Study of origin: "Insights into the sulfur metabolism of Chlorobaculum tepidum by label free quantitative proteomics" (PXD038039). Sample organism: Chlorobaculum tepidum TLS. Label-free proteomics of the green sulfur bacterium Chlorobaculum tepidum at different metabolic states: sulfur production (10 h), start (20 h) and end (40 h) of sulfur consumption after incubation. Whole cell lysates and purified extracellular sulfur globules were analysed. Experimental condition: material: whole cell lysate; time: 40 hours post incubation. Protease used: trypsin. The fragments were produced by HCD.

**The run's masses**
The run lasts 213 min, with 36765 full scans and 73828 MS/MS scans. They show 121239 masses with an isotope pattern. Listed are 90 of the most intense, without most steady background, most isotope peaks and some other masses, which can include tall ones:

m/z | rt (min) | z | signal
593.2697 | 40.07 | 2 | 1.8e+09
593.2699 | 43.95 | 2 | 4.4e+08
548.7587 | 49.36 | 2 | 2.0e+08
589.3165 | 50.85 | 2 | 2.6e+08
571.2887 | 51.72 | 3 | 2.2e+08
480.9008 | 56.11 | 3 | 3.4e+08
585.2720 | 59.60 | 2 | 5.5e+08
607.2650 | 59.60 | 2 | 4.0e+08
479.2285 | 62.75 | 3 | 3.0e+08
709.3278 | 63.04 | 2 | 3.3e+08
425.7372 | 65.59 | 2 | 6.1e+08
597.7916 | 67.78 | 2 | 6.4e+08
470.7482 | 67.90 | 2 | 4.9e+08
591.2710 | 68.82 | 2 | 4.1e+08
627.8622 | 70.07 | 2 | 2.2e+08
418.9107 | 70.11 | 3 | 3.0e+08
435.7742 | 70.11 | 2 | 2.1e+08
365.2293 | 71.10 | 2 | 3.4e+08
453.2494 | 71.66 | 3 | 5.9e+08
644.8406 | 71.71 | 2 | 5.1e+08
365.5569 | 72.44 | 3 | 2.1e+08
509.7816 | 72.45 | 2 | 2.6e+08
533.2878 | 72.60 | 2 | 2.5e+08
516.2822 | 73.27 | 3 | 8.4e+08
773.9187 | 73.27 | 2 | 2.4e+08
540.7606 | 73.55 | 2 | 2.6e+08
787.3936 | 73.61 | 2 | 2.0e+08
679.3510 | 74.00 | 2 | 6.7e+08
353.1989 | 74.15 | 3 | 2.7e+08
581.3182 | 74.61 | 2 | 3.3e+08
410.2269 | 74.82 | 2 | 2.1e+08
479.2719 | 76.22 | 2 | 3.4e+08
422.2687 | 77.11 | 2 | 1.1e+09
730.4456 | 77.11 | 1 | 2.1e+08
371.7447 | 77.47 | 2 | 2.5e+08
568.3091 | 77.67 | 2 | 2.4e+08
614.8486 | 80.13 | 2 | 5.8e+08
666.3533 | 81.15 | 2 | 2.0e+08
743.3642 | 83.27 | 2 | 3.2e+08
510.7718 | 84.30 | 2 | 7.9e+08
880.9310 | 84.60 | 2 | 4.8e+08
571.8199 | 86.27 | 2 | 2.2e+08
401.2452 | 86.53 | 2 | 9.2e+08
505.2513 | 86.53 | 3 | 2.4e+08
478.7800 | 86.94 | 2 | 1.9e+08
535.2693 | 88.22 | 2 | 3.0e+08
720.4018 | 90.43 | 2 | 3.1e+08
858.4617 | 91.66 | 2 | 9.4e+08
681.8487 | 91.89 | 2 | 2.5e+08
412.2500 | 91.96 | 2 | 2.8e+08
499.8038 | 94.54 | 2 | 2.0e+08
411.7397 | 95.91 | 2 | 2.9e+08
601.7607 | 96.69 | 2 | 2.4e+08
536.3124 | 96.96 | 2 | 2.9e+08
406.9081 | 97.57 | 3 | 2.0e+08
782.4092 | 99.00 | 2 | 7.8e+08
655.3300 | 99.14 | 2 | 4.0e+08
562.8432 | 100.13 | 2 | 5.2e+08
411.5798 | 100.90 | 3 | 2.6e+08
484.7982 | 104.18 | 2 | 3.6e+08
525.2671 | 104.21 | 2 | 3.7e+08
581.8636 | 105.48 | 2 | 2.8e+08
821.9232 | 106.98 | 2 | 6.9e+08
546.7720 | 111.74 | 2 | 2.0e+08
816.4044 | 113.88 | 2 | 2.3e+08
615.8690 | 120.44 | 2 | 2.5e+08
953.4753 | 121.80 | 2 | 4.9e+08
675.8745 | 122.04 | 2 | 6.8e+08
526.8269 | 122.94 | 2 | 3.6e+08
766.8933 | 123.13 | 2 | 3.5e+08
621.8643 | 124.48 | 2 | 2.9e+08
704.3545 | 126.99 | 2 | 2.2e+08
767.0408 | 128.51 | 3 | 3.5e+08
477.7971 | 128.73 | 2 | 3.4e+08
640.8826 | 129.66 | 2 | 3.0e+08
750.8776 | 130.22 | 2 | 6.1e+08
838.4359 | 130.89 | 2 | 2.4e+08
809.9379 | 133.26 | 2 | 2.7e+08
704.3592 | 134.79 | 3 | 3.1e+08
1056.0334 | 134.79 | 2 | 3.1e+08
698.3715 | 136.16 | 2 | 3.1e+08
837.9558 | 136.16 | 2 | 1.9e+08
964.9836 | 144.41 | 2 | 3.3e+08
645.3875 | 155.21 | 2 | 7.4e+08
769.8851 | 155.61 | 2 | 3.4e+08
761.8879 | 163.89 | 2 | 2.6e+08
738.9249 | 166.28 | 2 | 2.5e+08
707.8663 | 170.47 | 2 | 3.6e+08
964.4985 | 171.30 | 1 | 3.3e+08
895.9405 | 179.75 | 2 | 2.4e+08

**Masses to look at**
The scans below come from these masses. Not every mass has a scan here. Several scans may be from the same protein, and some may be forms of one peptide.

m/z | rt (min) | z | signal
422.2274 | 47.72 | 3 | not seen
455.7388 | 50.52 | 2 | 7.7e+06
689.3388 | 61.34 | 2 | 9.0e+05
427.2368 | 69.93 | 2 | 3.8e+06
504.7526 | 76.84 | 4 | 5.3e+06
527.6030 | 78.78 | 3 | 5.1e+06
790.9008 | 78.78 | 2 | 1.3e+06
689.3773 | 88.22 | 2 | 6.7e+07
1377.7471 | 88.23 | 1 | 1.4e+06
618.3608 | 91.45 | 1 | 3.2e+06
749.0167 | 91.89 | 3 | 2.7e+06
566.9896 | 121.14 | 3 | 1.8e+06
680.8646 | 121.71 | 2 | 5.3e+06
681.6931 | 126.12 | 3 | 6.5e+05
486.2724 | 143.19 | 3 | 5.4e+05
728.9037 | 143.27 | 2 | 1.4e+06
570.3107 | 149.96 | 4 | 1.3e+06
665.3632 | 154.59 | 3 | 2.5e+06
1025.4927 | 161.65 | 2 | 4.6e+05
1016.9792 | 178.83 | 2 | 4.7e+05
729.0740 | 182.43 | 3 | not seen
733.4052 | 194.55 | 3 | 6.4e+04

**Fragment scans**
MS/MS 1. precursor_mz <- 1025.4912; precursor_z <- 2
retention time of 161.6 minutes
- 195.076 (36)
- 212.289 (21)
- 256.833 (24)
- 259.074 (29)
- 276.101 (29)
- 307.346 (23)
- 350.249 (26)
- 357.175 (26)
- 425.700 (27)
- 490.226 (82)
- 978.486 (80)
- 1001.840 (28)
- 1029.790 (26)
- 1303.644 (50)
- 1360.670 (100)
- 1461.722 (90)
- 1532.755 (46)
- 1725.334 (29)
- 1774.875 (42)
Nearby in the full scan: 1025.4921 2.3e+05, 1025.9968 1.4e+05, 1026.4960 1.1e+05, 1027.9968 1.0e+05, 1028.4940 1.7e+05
Suggested sequence: QM[+15.9949]LEATGPIDLFLDGEER, 0.90
Peaks accounted for: b2-NH3 = 259.074 | b2 = 276.101 | y4 = 490.226 | y8 = 978.486 | y11 = 1303.644 | y12 = 1360.670 | y13 = 1461.722 | y14 = 1532.755 | y16 = 1774.875

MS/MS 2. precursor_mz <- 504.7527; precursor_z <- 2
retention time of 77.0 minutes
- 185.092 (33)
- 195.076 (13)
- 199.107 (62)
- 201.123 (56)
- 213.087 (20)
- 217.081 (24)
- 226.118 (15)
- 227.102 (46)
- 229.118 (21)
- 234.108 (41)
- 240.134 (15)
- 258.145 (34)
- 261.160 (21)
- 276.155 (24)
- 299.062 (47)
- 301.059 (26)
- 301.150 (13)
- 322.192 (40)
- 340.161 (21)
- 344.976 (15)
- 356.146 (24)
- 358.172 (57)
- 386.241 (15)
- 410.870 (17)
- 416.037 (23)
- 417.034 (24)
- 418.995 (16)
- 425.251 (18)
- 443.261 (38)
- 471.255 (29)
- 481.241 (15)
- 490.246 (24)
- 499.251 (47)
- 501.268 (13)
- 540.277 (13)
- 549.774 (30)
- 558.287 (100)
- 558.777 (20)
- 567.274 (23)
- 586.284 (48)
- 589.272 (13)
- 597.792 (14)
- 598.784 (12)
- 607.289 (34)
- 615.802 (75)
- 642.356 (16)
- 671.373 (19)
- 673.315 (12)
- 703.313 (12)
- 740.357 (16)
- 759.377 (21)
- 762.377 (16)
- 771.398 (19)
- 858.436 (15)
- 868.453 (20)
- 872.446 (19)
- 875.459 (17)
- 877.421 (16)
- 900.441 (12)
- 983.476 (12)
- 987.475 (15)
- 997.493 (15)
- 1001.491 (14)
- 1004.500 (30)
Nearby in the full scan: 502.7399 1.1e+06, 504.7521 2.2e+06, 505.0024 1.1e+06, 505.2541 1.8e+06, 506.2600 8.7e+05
Suggested sequence: unassigned

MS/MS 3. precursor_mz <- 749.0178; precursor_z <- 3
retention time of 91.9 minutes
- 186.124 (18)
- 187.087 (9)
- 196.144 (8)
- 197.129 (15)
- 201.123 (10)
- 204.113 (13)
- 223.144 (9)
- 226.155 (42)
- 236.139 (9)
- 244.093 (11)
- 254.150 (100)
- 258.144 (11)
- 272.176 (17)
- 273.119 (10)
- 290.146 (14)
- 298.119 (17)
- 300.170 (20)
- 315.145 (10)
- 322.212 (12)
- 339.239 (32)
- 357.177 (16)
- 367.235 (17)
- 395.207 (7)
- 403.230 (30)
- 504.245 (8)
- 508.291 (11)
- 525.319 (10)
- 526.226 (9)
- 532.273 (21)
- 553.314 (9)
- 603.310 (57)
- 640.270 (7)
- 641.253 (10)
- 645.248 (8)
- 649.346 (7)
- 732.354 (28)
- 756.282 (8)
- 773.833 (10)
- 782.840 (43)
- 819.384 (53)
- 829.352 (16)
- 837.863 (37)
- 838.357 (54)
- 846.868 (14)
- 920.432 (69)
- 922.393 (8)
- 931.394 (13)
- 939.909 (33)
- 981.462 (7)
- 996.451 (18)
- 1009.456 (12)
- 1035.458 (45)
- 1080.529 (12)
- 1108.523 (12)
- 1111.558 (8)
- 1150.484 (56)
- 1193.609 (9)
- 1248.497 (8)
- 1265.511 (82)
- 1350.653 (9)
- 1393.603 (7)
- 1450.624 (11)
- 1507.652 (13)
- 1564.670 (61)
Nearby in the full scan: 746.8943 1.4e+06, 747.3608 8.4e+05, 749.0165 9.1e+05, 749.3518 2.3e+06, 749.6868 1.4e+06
Suggested sequence: GPVLWQGGGKDDDTSEAEIDR, 0.99
Peaks accounted for: internal-GK = 186.124 | internal-PV = 197.129 | a3 = 226.155 | b3-H2O = 236.139 | b3 = 254.150 | internal-LW-CO = 272.176 | y2-NH3 = 273.119 | y2 = 290.146 | internal-LW = 300.170 | internal-WQ = 315.145 | a4 = 339.239 | b4 = 367.235 | y3 = 403.230 | a5 = 525.319 | y4 = 532.273 | b5 = 553.314 | y5 = 603.310 | y6 = 732.354 | y15-H2O++ = 773.833 | y15++ = 782.840 | y7 = 819.384 | y16-H2O++ = 837.863 | y16-NH3++ = 838.357 | y16++ = 846.868 | y8 = 920.432 | y17-NH3++ = 931.394 | y17++ = 939.909 | y18++ = 996.451 | y9 = 1035.458 | y10 = 1150.484 | y11-NH3 = 1248.497 | y11 = 1265.511 | y12 = 1393.603 | y13 = 1450.624 | y14 = 1507.652 | y15 = 1564.670

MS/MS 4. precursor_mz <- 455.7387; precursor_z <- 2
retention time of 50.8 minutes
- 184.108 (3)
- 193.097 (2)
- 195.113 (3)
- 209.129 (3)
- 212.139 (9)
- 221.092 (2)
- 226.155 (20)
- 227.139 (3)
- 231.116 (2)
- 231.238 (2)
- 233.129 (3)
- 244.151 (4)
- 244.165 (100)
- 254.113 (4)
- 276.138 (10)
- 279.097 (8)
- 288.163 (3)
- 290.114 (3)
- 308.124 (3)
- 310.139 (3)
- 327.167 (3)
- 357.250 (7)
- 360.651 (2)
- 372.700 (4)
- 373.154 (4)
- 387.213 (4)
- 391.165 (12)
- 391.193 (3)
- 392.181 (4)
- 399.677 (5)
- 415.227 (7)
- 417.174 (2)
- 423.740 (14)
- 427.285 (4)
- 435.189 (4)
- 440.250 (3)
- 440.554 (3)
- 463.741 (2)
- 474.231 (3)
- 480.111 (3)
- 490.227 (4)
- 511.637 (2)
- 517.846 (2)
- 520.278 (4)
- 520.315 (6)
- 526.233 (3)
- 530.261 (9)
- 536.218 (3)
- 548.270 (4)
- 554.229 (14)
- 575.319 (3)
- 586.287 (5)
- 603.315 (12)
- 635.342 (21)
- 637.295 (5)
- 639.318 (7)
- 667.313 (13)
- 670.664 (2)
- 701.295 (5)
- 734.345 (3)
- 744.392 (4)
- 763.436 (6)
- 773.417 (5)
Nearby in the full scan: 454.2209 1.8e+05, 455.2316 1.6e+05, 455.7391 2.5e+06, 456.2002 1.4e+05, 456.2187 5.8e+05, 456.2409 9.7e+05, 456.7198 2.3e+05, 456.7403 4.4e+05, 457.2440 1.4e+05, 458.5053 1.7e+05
Suggested sequence: M[+15.9949]KDYLPK, 0.99
Peaks accounted for: b2-CH4SO = 212.139 | y2-H2O = 226.155 | y2-NH3 = 227.139 | y2 = 244.165 | b2 = 276.138 | internal-DY = 279.097 | b3-CH4SO = 327.167 | y3 = 357.250 | b3-H2O = 373.154 | b3 = 391.165 | internal-DYL = 392.181 | parent-CH4SO++ = 423.740 | b4-CH4SO = 490.227 | internal-KDYL = 520.278 | y4 = 520.315 | a4 = 526.233 | b4-H2O = 536.218 | b4 = 554.229 | b5-CH4SO = 603.315 | y5 = 635.342 | a5 = 639.318 | b5 = 667.313 | y6 = 763.436

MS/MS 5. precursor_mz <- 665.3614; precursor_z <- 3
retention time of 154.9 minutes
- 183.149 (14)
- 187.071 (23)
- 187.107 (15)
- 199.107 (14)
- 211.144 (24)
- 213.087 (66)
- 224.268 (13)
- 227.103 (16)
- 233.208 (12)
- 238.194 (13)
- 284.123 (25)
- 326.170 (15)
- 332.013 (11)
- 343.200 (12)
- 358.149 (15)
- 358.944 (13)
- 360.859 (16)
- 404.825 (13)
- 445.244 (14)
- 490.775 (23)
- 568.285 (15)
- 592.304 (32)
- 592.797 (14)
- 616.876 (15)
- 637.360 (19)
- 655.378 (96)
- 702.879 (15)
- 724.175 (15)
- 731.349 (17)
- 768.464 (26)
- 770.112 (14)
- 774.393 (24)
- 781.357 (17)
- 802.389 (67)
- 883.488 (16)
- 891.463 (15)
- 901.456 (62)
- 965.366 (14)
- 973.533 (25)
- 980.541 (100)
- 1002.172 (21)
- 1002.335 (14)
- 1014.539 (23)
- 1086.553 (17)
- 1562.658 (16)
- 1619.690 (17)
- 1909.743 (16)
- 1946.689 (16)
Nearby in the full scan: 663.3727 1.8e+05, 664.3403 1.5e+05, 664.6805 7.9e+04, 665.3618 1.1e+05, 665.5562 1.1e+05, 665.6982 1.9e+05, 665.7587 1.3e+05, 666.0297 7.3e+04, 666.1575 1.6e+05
Suggested sequence: YGHPIYAVLPDIPLNSPK, 0.99
Peaks accounted for: internal-PI-CO = 183.149 | internal-PI = 211.144 | internal-PD = 213.087 | internal-LPD = 326.170 | b3 = 358.149 | y4 = 445.244 | y9++ = 490.775 | b5 = 568.285 | y6-H2O = 637.360 | y6 = 655.378 | b6 = 731.349 | y7 = 768.464 | a7 = 774.393 | b7 = 802.389 | y8 = 883.488 | b8 = 901.456 | y9 = 980.541 | b9 = 1014.539

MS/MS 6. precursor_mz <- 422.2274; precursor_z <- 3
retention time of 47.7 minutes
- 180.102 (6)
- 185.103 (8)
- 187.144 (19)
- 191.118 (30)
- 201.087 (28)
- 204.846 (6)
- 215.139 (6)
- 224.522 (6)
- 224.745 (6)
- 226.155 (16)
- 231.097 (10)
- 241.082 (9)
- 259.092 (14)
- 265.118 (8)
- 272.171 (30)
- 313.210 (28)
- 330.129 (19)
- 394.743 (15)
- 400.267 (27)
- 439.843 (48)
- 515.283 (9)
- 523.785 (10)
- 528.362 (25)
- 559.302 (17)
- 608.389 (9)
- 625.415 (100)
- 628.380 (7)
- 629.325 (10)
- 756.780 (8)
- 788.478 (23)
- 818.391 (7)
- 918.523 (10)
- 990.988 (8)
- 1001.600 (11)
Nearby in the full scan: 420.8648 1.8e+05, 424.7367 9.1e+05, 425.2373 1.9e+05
Suggested sequence: FAEEYPKKPR, 0.99
Peaks accounted for: a2 = 191.118 | internal-AE = 201.087 | internal-PK = 226.155 | internal-EE-CO = 231.097 | internal-EE-H2O = 241.082 | internal-EE = 259.092 | y2 = 272.171 | y5++ = 313.210 | internal-AEE = 330.129 | y6++ = 394.743 | y3 = 400.267 | y8++ = 523.785 | y4 = 528.362 | y9++ = 559.302 | y5-NH3 = 608.389 | y5 = 625.415 | y6 = 788.478

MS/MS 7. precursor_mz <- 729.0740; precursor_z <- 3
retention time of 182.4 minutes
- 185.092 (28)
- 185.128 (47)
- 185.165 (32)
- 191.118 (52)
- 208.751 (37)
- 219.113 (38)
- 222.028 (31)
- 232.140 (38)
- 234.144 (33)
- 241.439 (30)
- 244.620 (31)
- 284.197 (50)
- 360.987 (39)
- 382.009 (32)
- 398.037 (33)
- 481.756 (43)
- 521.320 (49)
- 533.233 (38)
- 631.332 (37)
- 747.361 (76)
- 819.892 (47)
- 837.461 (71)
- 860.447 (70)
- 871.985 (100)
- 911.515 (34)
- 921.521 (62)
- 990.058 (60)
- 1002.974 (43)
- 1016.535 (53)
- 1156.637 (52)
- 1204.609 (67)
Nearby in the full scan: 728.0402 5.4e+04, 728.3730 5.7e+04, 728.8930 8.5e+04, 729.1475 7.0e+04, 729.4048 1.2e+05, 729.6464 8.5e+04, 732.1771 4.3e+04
Suggested sequence: ALVISLDGVLTSGVITLDGEGR, 0.90
Peaks accounted for: b2 = 185.128 | y2 = 232.140 | b3 = 284.197 | y5 = 533.233 | y7 = 747.361 | y8 = 860.447 | y10 = 1016.535 | y12 = 1204.609

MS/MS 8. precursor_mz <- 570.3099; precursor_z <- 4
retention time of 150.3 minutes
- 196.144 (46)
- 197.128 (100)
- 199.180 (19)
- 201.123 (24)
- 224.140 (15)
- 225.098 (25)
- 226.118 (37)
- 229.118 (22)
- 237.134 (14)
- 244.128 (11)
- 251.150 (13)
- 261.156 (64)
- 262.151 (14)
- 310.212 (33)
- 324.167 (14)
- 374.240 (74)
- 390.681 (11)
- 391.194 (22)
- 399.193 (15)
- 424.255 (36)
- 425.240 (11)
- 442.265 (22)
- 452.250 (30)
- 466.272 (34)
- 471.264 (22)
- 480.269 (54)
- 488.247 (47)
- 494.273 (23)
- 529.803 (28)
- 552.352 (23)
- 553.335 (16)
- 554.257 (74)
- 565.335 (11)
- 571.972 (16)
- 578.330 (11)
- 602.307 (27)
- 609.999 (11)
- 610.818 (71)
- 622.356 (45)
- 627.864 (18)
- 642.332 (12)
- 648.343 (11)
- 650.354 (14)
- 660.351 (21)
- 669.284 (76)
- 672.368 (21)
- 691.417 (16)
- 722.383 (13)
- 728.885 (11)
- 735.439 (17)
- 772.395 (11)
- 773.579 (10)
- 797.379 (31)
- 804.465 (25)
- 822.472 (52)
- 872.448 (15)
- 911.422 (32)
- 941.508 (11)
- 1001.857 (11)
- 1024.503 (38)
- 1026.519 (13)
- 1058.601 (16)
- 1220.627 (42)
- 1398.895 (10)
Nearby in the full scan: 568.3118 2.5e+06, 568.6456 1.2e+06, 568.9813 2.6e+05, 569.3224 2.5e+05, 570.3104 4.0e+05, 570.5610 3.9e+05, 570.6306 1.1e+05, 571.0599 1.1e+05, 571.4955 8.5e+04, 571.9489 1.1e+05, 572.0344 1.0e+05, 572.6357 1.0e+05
Suggested sequence: unassigned

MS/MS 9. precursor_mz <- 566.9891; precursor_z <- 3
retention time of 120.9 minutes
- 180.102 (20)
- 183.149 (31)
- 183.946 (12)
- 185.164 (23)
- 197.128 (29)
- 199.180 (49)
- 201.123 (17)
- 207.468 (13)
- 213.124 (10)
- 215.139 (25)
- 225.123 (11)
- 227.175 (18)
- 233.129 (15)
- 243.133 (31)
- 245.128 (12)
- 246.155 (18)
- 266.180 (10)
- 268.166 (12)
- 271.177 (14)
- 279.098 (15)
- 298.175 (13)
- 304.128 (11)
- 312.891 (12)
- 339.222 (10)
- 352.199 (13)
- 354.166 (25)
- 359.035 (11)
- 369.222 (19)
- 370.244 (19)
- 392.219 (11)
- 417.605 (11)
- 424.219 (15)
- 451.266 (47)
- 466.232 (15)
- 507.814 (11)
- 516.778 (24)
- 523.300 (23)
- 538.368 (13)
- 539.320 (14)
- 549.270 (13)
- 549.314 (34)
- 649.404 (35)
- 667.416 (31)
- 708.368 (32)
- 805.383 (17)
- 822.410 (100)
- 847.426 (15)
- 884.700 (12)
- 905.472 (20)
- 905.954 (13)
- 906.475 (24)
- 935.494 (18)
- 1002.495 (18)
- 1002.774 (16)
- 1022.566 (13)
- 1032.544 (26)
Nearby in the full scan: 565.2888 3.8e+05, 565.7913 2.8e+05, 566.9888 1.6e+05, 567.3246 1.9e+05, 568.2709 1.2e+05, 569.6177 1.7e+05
Suggested sequence: KAGLPVTPINGAEYLR, 0.90
Peaks accounted for: internal-GLP = 268.166 | y2-NH3 = 271.177 | internal-PVT = 298.175 | b4 = 370.244 | y3 = 451.266 | y9++ = 516.778 | b7-H2O = 649.404 | b7 = 667.416 | y6 = 708.368 | y7-NH3 = 805.383 | y7 = 822.410 | y8 = 935.494 | y9 = 1032.544

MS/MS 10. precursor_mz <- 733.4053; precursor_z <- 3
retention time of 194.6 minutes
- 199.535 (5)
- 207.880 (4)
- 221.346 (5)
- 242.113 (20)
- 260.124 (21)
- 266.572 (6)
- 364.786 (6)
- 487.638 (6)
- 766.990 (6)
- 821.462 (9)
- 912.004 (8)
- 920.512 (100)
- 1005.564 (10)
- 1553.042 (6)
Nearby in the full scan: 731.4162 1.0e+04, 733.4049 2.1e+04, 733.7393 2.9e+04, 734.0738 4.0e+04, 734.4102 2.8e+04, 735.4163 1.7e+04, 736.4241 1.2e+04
Suggested sequence: TSAVPTIEELIQRLEEITR, 0.60
Peaks accounted for: b3-H2O = 242.113 | b3 = 260.124 | y13++ = 821.462 | y15-NH3++ = 912.004 | y15++ = 920.512 | y17++ = 1005.564

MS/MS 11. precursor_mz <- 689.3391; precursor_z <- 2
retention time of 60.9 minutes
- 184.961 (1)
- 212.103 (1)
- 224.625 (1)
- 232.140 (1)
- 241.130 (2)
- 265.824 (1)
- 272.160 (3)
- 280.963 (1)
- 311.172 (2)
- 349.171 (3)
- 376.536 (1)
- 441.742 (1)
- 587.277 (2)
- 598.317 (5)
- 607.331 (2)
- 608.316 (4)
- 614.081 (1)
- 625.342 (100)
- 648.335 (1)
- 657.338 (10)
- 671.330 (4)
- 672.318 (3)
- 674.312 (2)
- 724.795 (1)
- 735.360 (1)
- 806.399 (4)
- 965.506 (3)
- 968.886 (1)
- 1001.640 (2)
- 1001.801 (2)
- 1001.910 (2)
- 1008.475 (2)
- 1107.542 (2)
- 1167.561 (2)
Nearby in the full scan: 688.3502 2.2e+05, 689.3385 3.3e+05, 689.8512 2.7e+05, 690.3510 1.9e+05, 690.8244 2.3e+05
Suggested sequence: no confident match

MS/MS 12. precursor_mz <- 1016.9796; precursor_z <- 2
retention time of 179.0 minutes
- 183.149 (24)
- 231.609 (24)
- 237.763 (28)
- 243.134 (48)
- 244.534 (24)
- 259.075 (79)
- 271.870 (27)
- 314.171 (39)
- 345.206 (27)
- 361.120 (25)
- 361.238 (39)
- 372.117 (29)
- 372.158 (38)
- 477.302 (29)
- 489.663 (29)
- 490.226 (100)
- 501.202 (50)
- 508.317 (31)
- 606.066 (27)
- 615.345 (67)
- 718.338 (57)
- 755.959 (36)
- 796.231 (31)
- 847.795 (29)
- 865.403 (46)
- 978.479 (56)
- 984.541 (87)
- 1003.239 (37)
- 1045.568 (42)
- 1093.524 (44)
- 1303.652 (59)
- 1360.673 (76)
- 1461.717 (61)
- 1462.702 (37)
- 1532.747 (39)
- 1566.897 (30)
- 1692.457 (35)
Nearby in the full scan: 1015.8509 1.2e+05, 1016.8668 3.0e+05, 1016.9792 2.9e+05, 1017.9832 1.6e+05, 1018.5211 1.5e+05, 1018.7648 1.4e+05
Against scan 1, this peptide measures about 17.02 Da lighter. Recurring here: that scan's y4, y8, y11, y12, y13 and y14. Moved by the same mass: that scan's b2 to 259.075.
Suggested sequence: [-17.0265]-QM[+15.9949]LEATGPIDLFLDGEER, 0.99
Peaks accounted for: internal-LE = 243.134 | b2 = 259.075 | internal-LEA = 314.171 | b3 = 372.158 | y4 = 490.226 | b4 = 501.202 | y6 = 718.338 | y7 = 865.403 | y8 = 978.479 | y9 = 1093.524 | y11 = 1303.652 | y12 = 1360.673 | y13 = 1461.717 | y14 = 1532.747

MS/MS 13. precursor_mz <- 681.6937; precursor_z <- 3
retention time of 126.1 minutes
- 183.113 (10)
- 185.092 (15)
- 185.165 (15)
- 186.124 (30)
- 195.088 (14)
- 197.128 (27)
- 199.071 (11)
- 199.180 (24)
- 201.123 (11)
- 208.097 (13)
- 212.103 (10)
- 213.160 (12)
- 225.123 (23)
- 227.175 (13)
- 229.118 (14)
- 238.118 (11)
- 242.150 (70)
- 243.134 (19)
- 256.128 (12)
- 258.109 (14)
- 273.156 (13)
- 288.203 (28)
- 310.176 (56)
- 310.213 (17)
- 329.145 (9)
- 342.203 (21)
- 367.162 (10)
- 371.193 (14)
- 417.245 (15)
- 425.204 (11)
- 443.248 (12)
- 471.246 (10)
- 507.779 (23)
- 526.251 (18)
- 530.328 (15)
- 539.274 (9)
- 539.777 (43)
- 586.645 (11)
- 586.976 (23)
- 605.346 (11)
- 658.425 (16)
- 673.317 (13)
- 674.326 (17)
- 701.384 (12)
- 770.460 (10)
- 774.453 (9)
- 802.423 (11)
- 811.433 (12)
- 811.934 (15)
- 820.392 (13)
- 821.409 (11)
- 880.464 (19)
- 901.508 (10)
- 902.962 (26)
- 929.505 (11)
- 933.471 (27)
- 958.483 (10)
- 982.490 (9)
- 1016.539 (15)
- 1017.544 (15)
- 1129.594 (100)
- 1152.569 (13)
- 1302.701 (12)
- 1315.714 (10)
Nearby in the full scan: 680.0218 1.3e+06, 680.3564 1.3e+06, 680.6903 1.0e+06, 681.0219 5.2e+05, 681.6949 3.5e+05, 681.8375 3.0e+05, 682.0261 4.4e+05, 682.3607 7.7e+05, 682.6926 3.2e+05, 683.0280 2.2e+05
Suggested sequence: VWHGYVTAIDQDKIELR, 0.90
Peaks accounted for: y2 = 288.203 | y3 = 417.245 | y4 = 530.328 | y15+++ = 586.645 | y5 = 658.425 | y14-NH3++ = 802.423 | y7 = 901.508 | y8 = 1016.539 | y8 isotope = 1017.544
Likely interfering peptide: LQEATTSGKPVLFFTDYK, 3+, precursor 682.36. Ions: b2 = 242.150 | y2 = 310.176 | b3 = 371.193 | y3 = 425.204 | y4 = 526.251 | y5 = 673.317 | y6 = 820.392 | y7 = 933.471 | y9 = 1129.594

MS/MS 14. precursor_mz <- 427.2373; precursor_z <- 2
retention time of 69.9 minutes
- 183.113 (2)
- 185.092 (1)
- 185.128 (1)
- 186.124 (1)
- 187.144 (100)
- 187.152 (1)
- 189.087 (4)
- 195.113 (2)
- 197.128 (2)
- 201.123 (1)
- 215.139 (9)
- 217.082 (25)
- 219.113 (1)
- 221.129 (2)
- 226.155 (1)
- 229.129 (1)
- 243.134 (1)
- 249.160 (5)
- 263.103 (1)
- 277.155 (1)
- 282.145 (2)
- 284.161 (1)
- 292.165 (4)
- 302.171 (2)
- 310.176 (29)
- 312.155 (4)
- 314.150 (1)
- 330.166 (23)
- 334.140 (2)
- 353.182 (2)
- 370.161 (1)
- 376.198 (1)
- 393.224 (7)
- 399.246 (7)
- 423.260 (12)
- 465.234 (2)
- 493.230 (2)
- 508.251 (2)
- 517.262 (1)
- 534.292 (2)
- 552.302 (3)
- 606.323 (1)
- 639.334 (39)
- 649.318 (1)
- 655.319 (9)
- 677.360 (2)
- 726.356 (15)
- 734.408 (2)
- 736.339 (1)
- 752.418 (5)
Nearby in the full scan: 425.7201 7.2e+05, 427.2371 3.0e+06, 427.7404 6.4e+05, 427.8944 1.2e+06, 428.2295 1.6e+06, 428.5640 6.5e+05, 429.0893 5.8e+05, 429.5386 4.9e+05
Suggested sequence: TLSELYK, 0.99
Peaks accounted for: internal-LS-H2O = 183.113 | a2 = 187.144 | internal-SE-CO = 189.087 | b2-H2O = 197.128 | internal-LS = 201.123 | b2 = 215.139 | internal-SE = 217.082 | internal-EL = 243.134 | internal-LY-CO = 249.160 | internal-LY = 277.155 | b3-H2O = 284.161 | y2-H2O = 292.165 | b3 = 302.171 | y2 = 310.176 | internal-LSE-H2O = 312.155 | internal-LSE = 330.166 | y3 = 423.260 | internal-SELY = 493.230 | y4-H2O = 534.292 | y4 = 552.302 | y5 = 639.334 | y6-H2O = 734.408 | y6 = 752.418

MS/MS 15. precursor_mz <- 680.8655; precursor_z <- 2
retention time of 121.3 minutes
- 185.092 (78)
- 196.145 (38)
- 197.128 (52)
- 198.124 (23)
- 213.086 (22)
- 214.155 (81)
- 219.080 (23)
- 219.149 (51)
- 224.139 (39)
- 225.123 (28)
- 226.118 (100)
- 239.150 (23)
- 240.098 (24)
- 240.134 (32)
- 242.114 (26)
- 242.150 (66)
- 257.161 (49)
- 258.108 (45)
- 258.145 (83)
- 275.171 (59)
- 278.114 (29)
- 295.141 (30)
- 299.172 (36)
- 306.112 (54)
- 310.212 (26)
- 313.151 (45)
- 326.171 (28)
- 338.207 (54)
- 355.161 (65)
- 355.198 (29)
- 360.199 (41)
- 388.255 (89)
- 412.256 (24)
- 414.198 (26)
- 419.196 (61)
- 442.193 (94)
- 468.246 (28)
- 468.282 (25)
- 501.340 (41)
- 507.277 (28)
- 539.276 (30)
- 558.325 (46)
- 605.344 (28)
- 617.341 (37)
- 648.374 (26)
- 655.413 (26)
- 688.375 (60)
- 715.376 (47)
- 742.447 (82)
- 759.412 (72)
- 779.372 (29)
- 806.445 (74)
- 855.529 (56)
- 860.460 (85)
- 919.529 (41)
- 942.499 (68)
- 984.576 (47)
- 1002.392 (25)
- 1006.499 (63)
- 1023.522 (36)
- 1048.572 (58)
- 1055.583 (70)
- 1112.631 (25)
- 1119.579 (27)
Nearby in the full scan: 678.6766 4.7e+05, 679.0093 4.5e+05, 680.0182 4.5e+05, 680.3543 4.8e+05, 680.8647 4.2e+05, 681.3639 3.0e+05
Suggested sequence: [-17.0265]-QIIYTASQIGGAR, 0.99
Peaks accounted for: a2 = 197.128 | b2 = 225.123 | a3 = 310.212 | b3 = 338.207 | y4 = 360.199 | y7 = 688.375 | y8 = 759.412 | y9 = 860.460 | y10-NH3 = 1006.499 | y10 = 1023.522 | y11-NH3 = 1119.579
Likely interfering peptide: IGDKTYSPQEISAM[+15.9949]ILQK, 3+, precursor 680.02. Ions: y2 = 275.171 | y3 = 388.255 | y4 = 501.340 | y5 = 648.374 | y7 = 806.445 | y8 = 919.529 | y9 = 1048.572

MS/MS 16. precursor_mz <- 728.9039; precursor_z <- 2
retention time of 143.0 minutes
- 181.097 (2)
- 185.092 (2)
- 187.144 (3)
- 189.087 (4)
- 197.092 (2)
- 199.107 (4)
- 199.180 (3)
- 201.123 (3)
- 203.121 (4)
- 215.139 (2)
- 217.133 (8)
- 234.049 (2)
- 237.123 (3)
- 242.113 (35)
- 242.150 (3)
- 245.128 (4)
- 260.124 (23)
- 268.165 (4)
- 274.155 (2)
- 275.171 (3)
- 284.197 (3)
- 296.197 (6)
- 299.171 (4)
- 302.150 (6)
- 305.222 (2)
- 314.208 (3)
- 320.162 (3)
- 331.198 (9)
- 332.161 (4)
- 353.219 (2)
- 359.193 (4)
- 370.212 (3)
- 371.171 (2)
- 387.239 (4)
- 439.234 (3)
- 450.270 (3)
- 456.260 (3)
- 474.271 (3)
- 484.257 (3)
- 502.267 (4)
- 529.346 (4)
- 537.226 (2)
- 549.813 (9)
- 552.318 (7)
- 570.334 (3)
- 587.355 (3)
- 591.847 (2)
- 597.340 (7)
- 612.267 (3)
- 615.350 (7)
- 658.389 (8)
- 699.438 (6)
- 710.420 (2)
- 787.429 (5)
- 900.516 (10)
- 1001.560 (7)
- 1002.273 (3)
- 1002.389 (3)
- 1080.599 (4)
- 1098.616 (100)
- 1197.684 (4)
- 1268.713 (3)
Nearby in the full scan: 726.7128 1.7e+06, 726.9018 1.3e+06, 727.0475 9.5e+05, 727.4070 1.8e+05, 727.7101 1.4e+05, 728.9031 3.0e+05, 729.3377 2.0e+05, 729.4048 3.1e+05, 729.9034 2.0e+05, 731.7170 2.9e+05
Suggested sequence: TSAVPTIEELIQR, 0.99
Peaks accounted for: internal-PT-H2O = 181.097 | internal-TI-CO = 187.144 | b2 = 189.087 | internal-PT = 199.107 | internal-TI = 215.139 | b3-H2O = 242.113 | internal-IQ = 242.150 | b3 = 260.124 | internal-AVP = 268.165 | a4 = 331.198 | b4 = 359.193 | y4 = 529.346 | y9++ = 549.813 | y5 = 658.389 | y6 = 787.429 | y7 = 900.516 | y8 = 1001.560 | y9-H2O = 1080.599 | y9 = 1098.616 | y10 = 1197.684 | y11 = 1268.713

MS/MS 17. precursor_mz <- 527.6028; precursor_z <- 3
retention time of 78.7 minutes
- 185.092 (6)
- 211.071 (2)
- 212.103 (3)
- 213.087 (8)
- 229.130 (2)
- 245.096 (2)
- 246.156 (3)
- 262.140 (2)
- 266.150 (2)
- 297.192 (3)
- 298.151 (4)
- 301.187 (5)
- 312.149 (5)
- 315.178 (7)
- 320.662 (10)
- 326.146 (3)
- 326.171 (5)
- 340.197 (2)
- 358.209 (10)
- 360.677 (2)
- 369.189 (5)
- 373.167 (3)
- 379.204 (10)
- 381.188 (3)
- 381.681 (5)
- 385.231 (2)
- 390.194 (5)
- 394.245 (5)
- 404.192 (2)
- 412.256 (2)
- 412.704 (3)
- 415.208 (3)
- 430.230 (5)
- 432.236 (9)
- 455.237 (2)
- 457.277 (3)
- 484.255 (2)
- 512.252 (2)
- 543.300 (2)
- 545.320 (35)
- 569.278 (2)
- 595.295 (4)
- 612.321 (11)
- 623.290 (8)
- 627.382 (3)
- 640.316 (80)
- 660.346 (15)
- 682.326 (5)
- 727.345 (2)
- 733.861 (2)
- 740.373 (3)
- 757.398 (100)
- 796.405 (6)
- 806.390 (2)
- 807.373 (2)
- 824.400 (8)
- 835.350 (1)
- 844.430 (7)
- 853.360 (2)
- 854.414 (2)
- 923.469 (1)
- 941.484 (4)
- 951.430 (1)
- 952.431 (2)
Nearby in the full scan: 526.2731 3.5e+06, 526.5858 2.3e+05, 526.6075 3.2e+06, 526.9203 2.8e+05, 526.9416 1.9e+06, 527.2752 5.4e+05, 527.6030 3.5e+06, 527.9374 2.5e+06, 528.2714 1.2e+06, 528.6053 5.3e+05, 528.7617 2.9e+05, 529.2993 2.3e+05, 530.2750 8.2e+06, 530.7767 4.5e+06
Suggested sequence: ASRPNNPSPDIWAR, 0.99
Peaks accounted for: internal-PS = 185.092 | internal-PN = 212.103 | internal-PD = 213.087 | y2-NH3 = 229.130 | y2 = 246.156 | b3-NH3 = 298.151 | b6-NH3++ = 312.149 | b3 = 315.178 | b6++ = 320.662 | internal-PNN = 326.146 | internal-PDI = 326.171 | b7-NH3++ = 360.677 | b7++ = 369.189 | y6++ = 379.204 | b8-NH3++ = 404.192 | b8++ = 412.704 | y3-NH3 = 415.208 | y3 = 432.236 | internal-SRPN = 455.237 | internal-PDIW = 512.252 | y4 = 545.320 | a6 = 612.321 | b6-NH3 = 623.290 | b6 = 640.316 | y5 = 660.346 | y6-NH3 = 740.373 | y6 = 757.398 | a8 = 796.405 | b8-H2O = 806.390 | b8-NH3 = 807.373 | b8 = 824.400 | y7 = 844.430 | y8-H2O = 923.469 | y8 = 941.484
Likely interfering peptide: EKPM[+15.9949]YGEVVAVGPGK, 3+, precursor 526.27. Ions: y3 = 301.187 | y4 = 358.209 | y5 = 457.277 | y7 = 627.382

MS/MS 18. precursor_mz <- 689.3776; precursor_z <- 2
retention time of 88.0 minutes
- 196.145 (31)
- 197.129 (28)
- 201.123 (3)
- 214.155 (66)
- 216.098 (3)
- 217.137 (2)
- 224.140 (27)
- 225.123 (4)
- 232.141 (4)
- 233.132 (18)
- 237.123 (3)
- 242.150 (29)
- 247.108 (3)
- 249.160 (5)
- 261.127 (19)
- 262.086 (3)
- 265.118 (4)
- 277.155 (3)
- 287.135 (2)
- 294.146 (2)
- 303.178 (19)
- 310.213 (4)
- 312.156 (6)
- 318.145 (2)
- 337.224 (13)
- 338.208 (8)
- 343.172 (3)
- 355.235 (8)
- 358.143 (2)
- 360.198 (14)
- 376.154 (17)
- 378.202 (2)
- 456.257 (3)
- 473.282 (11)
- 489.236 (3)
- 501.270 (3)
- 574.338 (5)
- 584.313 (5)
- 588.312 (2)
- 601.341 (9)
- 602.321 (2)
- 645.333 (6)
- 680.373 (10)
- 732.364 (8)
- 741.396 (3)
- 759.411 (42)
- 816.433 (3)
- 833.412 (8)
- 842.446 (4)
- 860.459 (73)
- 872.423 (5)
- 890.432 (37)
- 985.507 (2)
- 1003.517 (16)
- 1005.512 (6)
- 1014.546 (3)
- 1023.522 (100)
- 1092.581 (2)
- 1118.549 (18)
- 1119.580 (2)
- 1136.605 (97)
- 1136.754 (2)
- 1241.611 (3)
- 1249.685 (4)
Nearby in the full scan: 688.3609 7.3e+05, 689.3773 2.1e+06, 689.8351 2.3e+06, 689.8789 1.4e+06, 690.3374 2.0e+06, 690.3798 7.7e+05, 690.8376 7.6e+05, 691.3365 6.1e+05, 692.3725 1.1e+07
Against scan 15, this peptide measures about 17.02 Da heavier. Recurring here: scan 15's y4, y8, y9 and y10. Moved by the same mass: scan 15's b2 to 242.150, b3 to 355.235.
Suggested sequence: QIIYTASQIGGAR, 0.99
Peaks accounted for: a2 = 214.155 | internal-SQ = 216.098 | b2-H2O = 224.140 | b2-NH3 = 225.123 | internal-YT-CO = 237.123 | b2 = 242.150 | internal-YT-H2O = 247.108 | internal-IY-CO = 249.160 | internal-YT = 265.118 | internal-IY = 277.155 | internal-ASQ = 287.135 | y3 = 303.178 | b3-H2O = 337.224 | b3-NH3 = 338.208 | y4-NH3 = 343.172 | b3 = 355.235 | y4 = 360.198 | internal-IYT = 378.202 | y5-NH3 = 456.257 | y5 = 473.282 | b4-NH3 = 501.270 | y6-NH3 = 584.313 | y6 = 601.341 | b5-NH3 = 602.321 | parent-H2O++ = 680.373 | y8-H2O = 741.396 | y8 = 759.411 | y9-H2O = 842.446 | y9 = 860.459 | y10-H2O = 1005.512 | y10 = 1023.522 | y11-NH3 = 1119.580 | y11 = 1136.605 | y12 = 1249.685
Likely interfering peptide: M[+15.9949]LDIGTSGGLDGAR, 2+, precursor 689.84. Ions: b2 = 261.127 | b3 = 376.154 | b4 = 489.236 | y6 = 588.312 | y7 = 645.333 | y8 = 732.364 | y9 = 833.412 | y10 = 890.432 | y11 = 1003.517 | y12 = 1118.549

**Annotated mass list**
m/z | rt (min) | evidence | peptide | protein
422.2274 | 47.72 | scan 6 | FAEEYPKKPR | Lipoprotein, putative (Q8KCW3)
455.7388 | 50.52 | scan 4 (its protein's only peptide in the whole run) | M[+15.9949]KDYLPK | NifU protein, putative (Q8KBK1) (rests on one peptide)
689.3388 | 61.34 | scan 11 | unlabelled | -
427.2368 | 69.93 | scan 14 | TLSELYK | Lipoprotein, putative (Q8KCW3)
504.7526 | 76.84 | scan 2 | unlabelled | -
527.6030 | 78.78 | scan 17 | ASRPNNPSPDIWAR | Lipoprotein, putative (Q8KCW3)
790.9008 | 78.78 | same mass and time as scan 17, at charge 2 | ASRPNNPSPDIWAR | Lipoprotein, putative (Q8KCW3)
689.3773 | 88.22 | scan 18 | QIIYTASQIGGAR | Uncharacterized protein (Q8KCH6)
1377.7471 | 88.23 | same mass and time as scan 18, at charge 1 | QIIYTASQIGGAR | Uncharacterized protein (Q8KCH6)
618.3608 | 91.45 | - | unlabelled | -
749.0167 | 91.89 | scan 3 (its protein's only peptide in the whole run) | GPVLWQGGGKDDDTSEAEIDR | Membrane protein, putative (Q8KAE2) (rests on one peptide)
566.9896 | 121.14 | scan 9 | KAGLPVTPINGAEYLR | 3-deoxy-D-manno-octulosonate 8-phosphate phosphatase (Q8KG81)
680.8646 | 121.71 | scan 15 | [-17.0265]-QIIYTASQIGGAR | Uncharacterized protein (Q8KCH6)
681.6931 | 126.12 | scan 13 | VWHGYVTAIDQDKIELR | Uncharacterized protein (Q8KCH6)
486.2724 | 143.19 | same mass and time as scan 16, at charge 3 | TSAVPTIEELIQR | xseB
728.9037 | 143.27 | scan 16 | TSAVPTIEELIQR | xseB
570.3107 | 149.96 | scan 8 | unlabelled | -
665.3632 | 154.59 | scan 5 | YGHPIYAVLPDIPLNSPK | Lipoprotein, putative (Q8KCW3)
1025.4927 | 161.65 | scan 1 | QM[+15.9949]LEATGPIDLFLDGEER | 3-deoxy-D-manno-octulosonate 8-phosphate phosphatase (Q8KG81)
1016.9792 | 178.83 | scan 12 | [-17.0265]-QM[+15.9949]LEATGPIDLFLDGEER | 3-deoxy-D-manno-octulosonate 8-phosphate phosphatase (Q8KG81)
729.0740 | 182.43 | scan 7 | ALVISLDGVLTSGVITLDGEGR | 3-deoxy-D-manno-octulosonate 8-phosphate phosphatase (Q8KG81)
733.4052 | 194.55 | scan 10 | TSAVPTIEELIQRLEEITR (uncertain) | xseB, if the peptide is right

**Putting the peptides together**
- Scans 1, 7, 9 and 12: 3 peptides of 3-deoxy-D-manno-octulosonate 8-phosphate phosphatase (CT0087, Q8KG81). These scans cover residues 29-50, 86-103 and 136-151 of its 190 residues.
- Scans 5, 6, 14 and 17: 4 peptides of Lipoprotein, putative (CT1294, Q8KCW3). These scans cover residues 40-53, 181-190, 315-321 and 324-341 of its 368 residues.
- Scans 13, 15 and 18: 2 peptides of Uncharacterized protein (CT1445, Q8KCH6). These scans cover residues 5-17 and 33-49 of its 74 residues.